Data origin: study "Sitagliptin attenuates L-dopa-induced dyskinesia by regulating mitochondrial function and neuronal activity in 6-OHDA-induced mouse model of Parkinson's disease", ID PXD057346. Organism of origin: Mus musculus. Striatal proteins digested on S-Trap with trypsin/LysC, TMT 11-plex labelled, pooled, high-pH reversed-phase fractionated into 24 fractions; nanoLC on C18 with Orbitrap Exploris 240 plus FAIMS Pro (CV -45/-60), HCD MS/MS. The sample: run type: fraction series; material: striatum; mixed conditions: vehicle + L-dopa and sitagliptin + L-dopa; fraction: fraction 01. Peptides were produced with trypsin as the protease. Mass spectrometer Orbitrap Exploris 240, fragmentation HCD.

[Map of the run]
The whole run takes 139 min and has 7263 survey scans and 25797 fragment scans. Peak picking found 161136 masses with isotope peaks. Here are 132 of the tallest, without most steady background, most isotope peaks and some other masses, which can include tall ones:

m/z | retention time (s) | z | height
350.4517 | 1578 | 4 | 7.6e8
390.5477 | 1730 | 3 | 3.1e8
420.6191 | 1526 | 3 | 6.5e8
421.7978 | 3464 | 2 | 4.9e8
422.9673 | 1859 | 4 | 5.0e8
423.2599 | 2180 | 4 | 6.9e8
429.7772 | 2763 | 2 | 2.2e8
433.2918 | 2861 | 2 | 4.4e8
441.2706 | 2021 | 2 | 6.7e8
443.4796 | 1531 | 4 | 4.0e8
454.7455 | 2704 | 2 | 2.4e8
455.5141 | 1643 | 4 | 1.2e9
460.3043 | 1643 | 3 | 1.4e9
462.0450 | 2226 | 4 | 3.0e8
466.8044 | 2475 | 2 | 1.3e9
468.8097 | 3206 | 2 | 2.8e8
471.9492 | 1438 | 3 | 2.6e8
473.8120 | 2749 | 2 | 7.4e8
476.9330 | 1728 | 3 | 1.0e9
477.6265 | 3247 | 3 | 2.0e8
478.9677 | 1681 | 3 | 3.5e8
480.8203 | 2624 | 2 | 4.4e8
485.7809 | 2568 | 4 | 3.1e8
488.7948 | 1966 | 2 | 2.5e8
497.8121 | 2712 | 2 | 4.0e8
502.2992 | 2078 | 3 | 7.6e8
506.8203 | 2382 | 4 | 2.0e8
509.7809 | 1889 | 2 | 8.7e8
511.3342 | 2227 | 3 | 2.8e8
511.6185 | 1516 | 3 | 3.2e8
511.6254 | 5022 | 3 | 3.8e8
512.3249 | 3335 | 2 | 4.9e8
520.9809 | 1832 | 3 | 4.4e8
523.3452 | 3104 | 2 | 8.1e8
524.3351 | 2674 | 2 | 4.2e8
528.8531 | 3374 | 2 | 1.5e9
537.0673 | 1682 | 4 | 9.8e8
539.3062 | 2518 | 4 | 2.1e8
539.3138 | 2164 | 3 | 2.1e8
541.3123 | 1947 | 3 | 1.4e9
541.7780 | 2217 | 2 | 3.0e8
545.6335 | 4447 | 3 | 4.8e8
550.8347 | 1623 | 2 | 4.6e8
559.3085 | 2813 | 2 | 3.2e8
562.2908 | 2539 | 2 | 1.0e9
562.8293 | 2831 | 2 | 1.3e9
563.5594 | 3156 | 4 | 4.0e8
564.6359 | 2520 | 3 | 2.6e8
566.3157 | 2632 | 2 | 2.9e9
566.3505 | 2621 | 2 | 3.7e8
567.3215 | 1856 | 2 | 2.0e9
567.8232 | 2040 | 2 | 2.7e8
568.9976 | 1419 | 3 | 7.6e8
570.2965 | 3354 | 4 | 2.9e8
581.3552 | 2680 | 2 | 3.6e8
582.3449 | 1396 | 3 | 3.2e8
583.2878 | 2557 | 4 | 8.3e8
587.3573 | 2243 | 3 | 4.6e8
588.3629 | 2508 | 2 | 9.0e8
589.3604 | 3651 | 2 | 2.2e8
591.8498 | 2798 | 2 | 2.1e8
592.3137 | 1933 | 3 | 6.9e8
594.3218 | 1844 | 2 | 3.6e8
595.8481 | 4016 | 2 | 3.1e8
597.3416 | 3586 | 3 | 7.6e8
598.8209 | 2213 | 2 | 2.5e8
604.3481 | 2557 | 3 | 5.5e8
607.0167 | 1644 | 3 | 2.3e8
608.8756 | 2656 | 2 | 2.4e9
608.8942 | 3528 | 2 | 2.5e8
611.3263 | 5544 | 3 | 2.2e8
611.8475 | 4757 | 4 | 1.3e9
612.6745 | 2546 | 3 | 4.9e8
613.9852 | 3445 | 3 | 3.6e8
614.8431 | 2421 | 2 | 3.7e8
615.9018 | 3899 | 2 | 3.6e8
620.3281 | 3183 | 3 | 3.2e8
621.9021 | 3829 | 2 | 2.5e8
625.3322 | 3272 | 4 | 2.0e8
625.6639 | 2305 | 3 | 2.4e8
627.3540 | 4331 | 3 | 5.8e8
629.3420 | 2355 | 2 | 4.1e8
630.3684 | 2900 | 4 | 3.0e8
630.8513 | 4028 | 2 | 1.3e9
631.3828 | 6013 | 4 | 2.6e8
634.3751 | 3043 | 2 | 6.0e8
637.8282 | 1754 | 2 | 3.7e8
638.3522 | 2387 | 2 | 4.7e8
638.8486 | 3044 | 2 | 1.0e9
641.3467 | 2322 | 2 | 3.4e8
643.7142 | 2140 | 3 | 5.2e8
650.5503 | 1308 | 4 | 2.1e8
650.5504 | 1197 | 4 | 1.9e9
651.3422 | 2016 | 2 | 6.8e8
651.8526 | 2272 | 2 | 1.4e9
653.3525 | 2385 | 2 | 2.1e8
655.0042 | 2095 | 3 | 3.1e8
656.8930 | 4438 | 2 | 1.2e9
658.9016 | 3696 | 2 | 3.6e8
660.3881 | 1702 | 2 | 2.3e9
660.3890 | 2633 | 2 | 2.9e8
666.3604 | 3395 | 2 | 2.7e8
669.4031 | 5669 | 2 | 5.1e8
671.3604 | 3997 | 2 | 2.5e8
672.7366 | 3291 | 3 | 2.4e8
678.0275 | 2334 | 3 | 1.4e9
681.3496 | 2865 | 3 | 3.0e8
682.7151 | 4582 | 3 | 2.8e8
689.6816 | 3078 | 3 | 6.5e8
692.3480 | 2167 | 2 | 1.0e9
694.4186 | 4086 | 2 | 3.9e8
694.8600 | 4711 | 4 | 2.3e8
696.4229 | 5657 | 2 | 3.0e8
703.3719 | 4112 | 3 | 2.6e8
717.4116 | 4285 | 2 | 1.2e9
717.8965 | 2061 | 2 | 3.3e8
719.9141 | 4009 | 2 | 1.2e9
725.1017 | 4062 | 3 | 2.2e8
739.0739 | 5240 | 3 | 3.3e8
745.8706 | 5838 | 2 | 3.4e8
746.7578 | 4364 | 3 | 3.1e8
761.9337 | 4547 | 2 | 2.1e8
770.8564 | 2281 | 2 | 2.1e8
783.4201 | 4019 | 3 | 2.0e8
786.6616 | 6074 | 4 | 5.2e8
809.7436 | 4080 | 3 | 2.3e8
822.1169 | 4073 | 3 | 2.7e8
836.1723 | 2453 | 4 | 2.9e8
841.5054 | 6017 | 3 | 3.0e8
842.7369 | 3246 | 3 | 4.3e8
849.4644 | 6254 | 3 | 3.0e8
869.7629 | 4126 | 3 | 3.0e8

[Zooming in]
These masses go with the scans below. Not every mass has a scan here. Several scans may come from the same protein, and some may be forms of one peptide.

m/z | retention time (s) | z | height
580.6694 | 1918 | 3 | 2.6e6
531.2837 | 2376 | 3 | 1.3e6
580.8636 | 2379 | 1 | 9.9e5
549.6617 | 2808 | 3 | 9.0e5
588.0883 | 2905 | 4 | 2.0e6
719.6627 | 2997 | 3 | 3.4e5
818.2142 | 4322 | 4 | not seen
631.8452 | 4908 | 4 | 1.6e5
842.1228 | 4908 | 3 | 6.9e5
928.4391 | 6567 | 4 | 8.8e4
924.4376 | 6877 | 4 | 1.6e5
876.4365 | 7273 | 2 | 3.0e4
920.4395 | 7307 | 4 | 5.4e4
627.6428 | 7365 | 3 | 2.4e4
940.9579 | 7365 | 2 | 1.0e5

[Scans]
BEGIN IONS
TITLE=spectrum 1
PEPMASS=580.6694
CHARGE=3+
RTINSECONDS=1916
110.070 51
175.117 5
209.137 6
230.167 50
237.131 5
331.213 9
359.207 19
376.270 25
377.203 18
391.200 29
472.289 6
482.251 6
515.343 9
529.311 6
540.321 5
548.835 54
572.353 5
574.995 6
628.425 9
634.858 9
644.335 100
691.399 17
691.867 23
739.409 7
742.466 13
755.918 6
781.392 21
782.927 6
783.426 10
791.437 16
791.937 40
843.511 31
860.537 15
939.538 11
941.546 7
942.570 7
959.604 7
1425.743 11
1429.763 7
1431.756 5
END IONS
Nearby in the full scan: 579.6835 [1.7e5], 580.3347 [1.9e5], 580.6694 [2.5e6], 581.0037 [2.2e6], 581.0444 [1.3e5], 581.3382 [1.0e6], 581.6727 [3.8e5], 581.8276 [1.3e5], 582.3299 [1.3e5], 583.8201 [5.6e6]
Ranked matches:
* (+229.16)-ELGDHVTNLRK(+229.16), 0.99
From: Ferritin heavy chain (Fth1, P09528)
Peak identities: 644.335 b4, 548.835 y7²⁺, 110.070 H immonium, 230.167 whole tag, 843.511 y5-NH3, 391.200 b5²⁺, 376.270 y1, 781.392 b5, 359.207 b1, 691.399 y10²⁺, 860.537 y5, 742.466 y4-NH3, 331.213 a1, 634.858 y9²⁺, 515.343 y2-NH3, 628.425 y3-NH3, 959.604 y6, 574.995 prec-NH3³⁺, 472.289 b2, 529.311 b3, 482.251 b7-H2O²⁺, 209.137 internal HV-CO, 237.131 internal HV, 540.321 y7-NH3²⁺

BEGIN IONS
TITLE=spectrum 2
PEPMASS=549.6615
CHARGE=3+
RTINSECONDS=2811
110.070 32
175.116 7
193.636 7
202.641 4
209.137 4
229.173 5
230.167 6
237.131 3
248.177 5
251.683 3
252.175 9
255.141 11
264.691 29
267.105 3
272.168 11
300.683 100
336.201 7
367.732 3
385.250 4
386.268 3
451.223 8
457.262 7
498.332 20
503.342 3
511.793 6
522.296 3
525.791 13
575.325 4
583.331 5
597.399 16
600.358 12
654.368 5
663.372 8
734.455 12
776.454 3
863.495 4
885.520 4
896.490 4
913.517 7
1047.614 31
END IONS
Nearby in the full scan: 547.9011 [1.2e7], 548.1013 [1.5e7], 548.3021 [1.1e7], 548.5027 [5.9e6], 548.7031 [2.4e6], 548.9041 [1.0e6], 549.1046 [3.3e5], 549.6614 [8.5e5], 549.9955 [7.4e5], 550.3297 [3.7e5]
Ranked matches:
* (+229.16)-RVN(+0.98)AIEHVIIPR, 0.99
From: V-type proton ATPase subunit D (Atp6v1d, P57746)
Peak identities: 300.683 b3²⁺, 110.070 H immonium, 1047.614 y9, 498.332 y4, 597.399 y5, 525.791 b7²⁺, 600.358 b3, 734.455 y6, 272.168 y2, 255.141 y2-NH3, 451.223 internal AIEH, 193.636 b1²⁺, 175.116 y1, 457.262 b6²⁺, 336.201 b4²⁺, 913.517 b6, 230.167 whole tag, 654.368 b4-NH3, 583.331 b3-NH3, 896.490 b6-NH3, 575.325 b8²⁺, 863.495 y7, 385.250 y3, 209.137 internal HV-CO, 885.520 a6, 237.131 internal HV, 267.105 internal EH, 367.732 y6²⁺, 386.268 b1

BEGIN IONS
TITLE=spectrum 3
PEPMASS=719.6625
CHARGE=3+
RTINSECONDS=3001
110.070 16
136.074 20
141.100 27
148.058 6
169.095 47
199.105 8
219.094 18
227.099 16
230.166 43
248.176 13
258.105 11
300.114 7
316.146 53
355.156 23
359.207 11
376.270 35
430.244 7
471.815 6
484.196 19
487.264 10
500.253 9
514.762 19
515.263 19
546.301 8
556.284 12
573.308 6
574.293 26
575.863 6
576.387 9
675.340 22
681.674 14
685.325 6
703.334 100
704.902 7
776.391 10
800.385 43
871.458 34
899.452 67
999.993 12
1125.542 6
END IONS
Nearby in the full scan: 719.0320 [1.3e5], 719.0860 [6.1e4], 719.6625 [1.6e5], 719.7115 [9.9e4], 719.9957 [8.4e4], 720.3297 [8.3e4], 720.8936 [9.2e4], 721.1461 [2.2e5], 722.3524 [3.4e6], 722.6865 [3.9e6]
Ranked matches:
* (+229.16)-EAGSEPVPEQESTEAAPAE, 0.99
From: Pre-mRNA 3'-end-processing factor FIP1 (Fip1l1, Q9D824)
Peak identities: 703.334 b5, 899.452 b7, 316.146 y3, 169.095 internal AP, 800.385 b6, 230.166 whole tag, 871.458 a7, 141.100 internal AP-CO, 574.293 b4, 355.156 internal PEQ, 675.340 a5, 484.196 internal PEQE, 219.094 y2, 227.099 internal EP, 556.284 b4-H2O, 258.105 internal EQ, 359.207 b1, 487.264 b3, 199.105 internal EP-CO, 546.301 a4, 430.244 b2, 148.058 y1, 1125.542 b9, 685.325 b5-H2O

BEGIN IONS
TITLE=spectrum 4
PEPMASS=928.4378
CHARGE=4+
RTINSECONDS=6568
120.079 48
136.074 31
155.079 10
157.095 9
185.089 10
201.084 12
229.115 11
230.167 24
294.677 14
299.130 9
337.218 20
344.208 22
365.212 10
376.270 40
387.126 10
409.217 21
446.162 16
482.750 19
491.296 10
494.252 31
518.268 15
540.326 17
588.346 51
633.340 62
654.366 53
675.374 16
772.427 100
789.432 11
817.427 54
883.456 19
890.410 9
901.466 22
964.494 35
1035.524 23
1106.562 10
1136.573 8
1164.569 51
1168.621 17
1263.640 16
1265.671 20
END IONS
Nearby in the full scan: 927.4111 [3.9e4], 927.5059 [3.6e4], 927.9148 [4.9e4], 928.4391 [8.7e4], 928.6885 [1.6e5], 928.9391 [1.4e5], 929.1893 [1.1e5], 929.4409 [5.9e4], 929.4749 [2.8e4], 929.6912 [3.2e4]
Ranked matches:
* (+229.16)-NPVNYFAEVEQM(+15.99)AFDPSNM(+15.99)PPGIEPSPDK(+229.16), 0.99
From: Catalase (Cat, P24270)
Peak identities: 772.427 y5, 633.340 y10²⁺, 817.427 b5, 654.366 b4, 588.346 y3, 1164.569 b8, 120.079 F immonium, 376.270 y1, 964.494 b6, 494.252 internal PPGIE, 136.074 Y immonium, 230.167 whole tag, 1035.524 b7, 344.208 b1, 901.466 y6, 1265.671 y10, 883.456 y6-H2O, 540.326 b3, 1168.621 y9, 675.374 y4, 446.162 internal PSNM(+15.99), 1263.640 b9, 294.677 y3²⁺, 201.084 internal AE, 789.432 a5, 229.115 internal EV, 491.296 y2, 365.212 internal PPGI, 155.079 internal PG, 185.089 internal PS, 299.130 internal PSN, 157.095 internal PS-CO, 1136.573 a8

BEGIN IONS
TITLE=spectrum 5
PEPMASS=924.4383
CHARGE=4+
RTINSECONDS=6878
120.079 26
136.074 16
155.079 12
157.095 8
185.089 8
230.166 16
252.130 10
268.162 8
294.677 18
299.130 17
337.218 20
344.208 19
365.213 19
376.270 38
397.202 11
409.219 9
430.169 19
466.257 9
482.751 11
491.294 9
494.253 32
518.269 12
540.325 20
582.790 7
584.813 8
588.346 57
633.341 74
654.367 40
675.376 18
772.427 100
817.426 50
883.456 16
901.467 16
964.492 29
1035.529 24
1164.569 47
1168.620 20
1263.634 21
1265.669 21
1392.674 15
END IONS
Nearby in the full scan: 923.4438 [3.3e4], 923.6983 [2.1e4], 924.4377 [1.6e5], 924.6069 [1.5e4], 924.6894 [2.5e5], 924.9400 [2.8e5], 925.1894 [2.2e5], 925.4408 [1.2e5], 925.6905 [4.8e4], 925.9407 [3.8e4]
Relative to scan 4, this peptide measures about 16.00 Da lighter. The peaks in common include that scan's y3, y3²⁺, y4, y5, y6, y9, y10 and y10²⁺.
Ranked matches:
* (+229.16)-NPVNYFAEVEQM(+15.99)AFDPSNMPPGIEPSPDK(+229.16), 0.50
* (+229.16)-NPVNYFAEVEQMAFDPSNM(+15.99)PPGIEPSPDK(+229.16), 0.50
Same sequence; the site is what is uncertain.
From: Catalase (Cat, P24270)
Peak identities for the first candidate: 772.427 y5, 633.341 y10²⁺, 588.346 y3, 817.426 b5, 1164.569 b8, 654.367 b4, 376.270 y1, 494.253 internal PPGIE, 964.492 b6, 120.079 F immonium, 1035.529 b7, 1263.634 b9, 1265.669 y10, 540.325 b3, 1168.620 y9, 430.169 internal PSNM, 344.208 b1, 365.213 internal PPGI, 294.677 y3²⁺, 675.376 y4, 299.130 internal PSN, 136.074 Y immonium, 230.166 whole tag, 883.456 y6-H2O, 901.467 y6, 1392.674 b10, 155.079 internal PG, 397.202 internal PGIE, 252.130 internal PPG, 491.294 y2, 584.813 y9²⁺, 185.089 internal PS, 268.162 internal PGI, 157.095 internal PS-CO

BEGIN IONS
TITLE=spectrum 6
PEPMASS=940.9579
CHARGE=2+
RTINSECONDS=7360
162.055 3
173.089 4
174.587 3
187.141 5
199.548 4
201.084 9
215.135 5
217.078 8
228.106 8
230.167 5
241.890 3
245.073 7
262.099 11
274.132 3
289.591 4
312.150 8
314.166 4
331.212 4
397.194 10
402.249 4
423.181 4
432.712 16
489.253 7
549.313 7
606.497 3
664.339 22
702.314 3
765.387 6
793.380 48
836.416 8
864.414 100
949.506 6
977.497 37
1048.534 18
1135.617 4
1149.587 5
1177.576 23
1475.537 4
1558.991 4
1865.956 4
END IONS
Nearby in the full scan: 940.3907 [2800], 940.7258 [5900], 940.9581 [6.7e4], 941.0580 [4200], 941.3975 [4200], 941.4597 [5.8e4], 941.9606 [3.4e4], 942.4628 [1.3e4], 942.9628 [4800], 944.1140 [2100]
Ranked matches:
* (+229.16)-TAFDEAIAELDTLNE, 0.99
From: 14-3-3 protein beta/alpha (Ywhab, Q9CQV8) (or a close relative)
Peak identities: 864.414 b6, 793.380 b5, 977.497 b7, 1177.576 b9, 664.339 b4, 1048.534 b8, 262.099 y2, 201.084 internal EA, 217.078 internal DT, 836.416 a6, 245.073 y2-NH3, 549.313 b3, 765.387 a5, 949.506 a7, 215.135 internal TL, 187.141 internal TL-CO, 230.167 whole tag, 1149.587 a9, 331.212 b1, 173.089 internal EA-CO, 402.249 b2, 314.166 internal EAI

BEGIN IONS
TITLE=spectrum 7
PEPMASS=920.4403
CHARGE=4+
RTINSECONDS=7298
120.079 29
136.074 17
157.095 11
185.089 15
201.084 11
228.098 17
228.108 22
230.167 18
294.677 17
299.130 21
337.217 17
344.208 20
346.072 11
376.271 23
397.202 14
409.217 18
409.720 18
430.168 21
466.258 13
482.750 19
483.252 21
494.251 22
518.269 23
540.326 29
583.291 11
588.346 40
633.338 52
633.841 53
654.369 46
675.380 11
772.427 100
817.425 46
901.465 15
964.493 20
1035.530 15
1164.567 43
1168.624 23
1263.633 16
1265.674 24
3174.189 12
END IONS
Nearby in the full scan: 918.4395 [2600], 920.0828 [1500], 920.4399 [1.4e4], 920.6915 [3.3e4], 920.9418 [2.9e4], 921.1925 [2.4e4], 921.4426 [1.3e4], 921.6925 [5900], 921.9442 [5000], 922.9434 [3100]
Against scan 4, the neutral mass is about 31.99 Da lighter. Shared peaks include scan 4's y3, y3²⁺, y4, y5, y6, y9, y10 and y10²⁺.
Ranked matches:
* (+229.16)-NPVNYFAEVEQMAFDPSNMPPGIEPSPDK(+229.16), 0.99
From: Catalase (Cat, P24270)
Peak identities: 772.427 y5, 633.841 y10²⁺ iso1, 633.338 y10²⁺, 654.369 b4, 817.425 b5, 1164.567 b8, 588.346 y3, 540.326 b3, 120.079 F immonium, 1265.674 y10, 1168.624 y9, 376.271 y1, 494.251 internal PPGIE, 430.168 internal PSNM, 299.130 internal PSN, 344.208 b1, 964.493 b6, 230.167 whole tag, 294.677 y3²⁺, 136.074 Y immonium, 1263.633 b9, 1035.530 b7, 901.465 y6, 185.089 internal PS, 397.202 internal PGIE, 675.380 y4, 157.095 internal PS-CO, 201.084 internal AE

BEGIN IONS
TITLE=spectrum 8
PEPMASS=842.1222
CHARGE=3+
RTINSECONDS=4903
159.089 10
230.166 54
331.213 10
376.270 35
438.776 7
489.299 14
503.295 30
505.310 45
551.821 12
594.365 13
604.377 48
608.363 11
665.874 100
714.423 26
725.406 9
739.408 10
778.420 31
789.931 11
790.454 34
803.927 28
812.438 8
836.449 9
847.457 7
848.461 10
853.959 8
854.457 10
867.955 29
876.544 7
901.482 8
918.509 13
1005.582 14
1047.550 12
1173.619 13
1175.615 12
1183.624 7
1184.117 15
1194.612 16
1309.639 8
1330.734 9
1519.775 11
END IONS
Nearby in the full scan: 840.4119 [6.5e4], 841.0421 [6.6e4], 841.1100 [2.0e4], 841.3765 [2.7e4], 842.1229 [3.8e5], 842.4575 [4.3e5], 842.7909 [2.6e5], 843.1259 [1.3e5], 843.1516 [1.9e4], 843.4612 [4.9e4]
Ranked matches:
* (+229.16)-TTSK(+229.16)EPLDFEQWVEK(+229.16), 0.99
From: Intraflagellar transport protein 25 homolog (Ift25, Q9D6H2)
Peak identities: 665.874 b8²⁺, 230.166 whole tag, 604.377 y3, 505.310 y2, 376.270 y1, 790.454 y4, 503.295 b5²⁺, 867.955 b11²⁺, 803.927 b10²⁺, 1194.612 y7, 1005.582 b5, 918.509 y5, 551.821 b6²⁺, 1047.550 y6, 1519.775 y10, 608.363 b7²⁺, 331.213 b1, 159.089 W immonium, 739.408 b9²⁺, 1330.734 b8, 836.449 prec-NH3³⁺, 901.482 y5-NH3, 1309.639 y8, 876.544 b4, 438.776 b4²⁺

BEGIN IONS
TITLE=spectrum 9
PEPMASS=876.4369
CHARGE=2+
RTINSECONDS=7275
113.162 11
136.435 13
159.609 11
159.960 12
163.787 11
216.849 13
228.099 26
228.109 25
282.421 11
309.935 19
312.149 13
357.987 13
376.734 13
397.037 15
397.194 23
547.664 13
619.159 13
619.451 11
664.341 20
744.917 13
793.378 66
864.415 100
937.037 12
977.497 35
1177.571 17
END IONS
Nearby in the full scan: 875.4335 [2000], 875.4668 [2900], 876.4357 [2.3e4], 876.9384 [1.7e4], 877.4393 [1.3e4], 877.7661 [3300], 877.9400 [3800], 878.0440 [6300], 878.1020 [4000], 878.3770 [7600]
Against scan 6, this peptide measures about 129.04 Da lighter. Shared peaks include scan 6's b4, b5, b6, b7 and b9.
Ranked matches:
* (+229.16)-TAFDEAIAELDTLN, 0.90
From: 14-3-3 protein beta/alpha (Ywhab, Q9CQV8) (or a close relative)
Peak identities: 864.415 b6, 793.378 b5, 977.497 b7, 664.341 b4, 1177.571 b9

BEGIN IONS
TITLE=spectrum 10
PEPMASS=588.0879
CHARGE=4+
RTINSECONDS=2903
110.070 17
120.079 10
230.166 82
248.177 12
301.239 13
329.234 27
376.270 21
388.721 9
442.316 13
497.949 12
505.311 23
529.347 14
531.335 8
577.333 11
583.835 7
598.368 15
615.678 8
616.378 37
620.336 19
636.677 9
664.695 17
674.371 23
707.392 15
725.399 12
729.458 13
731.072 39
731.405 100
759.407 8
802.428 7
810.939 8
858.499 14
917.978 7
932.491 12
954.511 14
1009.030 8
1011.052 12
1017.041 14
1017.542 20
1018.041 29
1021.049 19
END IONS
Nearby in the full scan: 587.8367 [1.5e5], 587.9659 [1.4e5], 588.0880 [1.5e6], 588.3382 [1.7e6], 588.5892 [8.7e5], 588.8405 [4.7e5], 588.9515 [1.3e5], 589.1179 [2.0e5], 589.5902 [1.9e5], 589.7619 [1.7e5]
Ranked matches:
* (+229.16)-VISSIEQK(+229.16)TERN(+0.98)EK(+229.16), 0.98
From: 14-3-3 protein beta/alpha (Ywhab, Q9CQV8)
Peak identities: 230.166 whole tag, 616.378 b4, 329.234 b1, 505.311 y2, 674.371 y13³⁺, 376.270 y1, 620.336 y3, 598.368 b4-H2O, 529.347 b3, 954.511 y12²⁺, 858.499 b6, 301.239 a1, 729.458 b5, 442.316 b2, 497.949 y8³⁺, 1011.052 y13²⁺, 577.333 b11³⁺, 388.721 y4²⁺, 636.677 y12³⁺, 759.407 y4-NH3, 615.678 b12³⁺, 810.939 y9²⁺, 802.428 y9-NH3²⁺, 583.835 prec-NH3⁴⁺

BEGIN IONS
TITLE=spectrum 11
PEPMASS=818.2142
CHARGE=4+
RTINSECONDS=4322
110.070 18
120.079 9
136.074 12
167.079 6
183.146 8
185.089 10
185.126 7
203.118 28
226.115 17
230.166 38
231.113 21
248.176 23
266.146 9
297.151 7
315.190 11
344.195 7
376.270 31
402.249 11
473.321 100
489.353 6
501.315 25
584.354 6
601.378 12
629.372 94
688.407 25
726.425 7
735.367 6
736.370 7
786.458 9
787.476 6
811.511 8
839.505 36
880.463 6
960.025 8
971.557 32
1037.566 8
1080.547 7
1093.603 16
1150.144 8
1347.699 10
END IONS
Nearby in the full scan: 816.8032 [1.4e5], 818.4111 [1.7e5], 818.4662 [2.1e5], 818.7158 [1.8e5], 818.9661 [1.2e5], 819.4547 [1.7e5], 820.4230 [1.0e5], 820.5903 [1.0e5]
Ranked matches: unknown

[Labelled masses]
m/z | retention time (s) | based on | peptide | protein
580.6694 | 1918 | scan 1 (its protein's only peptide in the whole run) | (+229.16)-ELGDHVTNLRK(+229.16) | Fth1 (rests on one peptide)
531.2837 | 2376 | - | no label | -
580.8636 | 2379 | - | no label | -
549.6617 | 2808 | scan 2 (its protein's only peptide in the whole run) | (+229.16)-RVN(+0.98)AIEHVIIPR | Atp6v1d (rests on one peptide)
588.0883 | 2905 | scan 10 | (+229.16)-VISSIEQK(+229.16)TERN(+0.98)EK(+229.16) | Ywhab
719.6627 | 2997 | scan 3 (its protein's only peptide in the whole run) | (+229.16)-EAGSEPVPEQESTEAAPAE | Fip1l1 (rests on one peptide)
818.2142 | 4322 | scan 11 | no label | -
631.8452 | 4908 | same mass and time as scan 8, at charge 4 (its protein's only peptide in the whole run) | (+229.16)-TTSK(+229.16)EPLDFEQWVEK(+229.16) | Ift25 (rests on one peptide)
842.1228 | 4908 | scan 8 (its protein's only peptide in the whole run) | (+229.16)-TTSK(+229.16)EPLDFEQWVEK(+229.16) | Ift25 (rests on one peptide)
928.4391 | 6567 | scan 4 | (+229.16)-NPVNYFAEVEQM(+15.99)AFDPSNM(+15.99)PPGIEPSPDK(+229.16) | Cat
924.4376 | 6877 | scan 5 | (+229.16)-NPVNYFAEVEQM(+15.99)AFDPSNMPPGIEPSPDK(+229.16) (site uncertain) | Cat
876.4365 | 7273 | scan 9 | (+229.16)-TAFDEAIAELDTLN | Ywhab (or a close relative)
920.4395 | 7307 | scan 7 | (+229.16)-NPVNYFAEVEQMAFDPSNMPPGIEPSPDK(+229.16) | Cat
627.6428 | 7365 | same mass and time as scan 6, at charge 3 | (+229.16)-TAFDEAIAELDTLNE | Ywhab (or a close relative)
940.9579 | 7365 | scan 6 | (+229.16)-TAFDEAIAELDTLNE | Ywhab (or a close relative)

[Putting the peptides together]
- Scans 6, 9 and 10: 3 peptides of 14-3-3 protein beta/alpha (Ywhab, Q9CQV8). These scans cover residues 63-76 and 196-210 of its 246 residues. 2 of the peptides could also come from a close relative.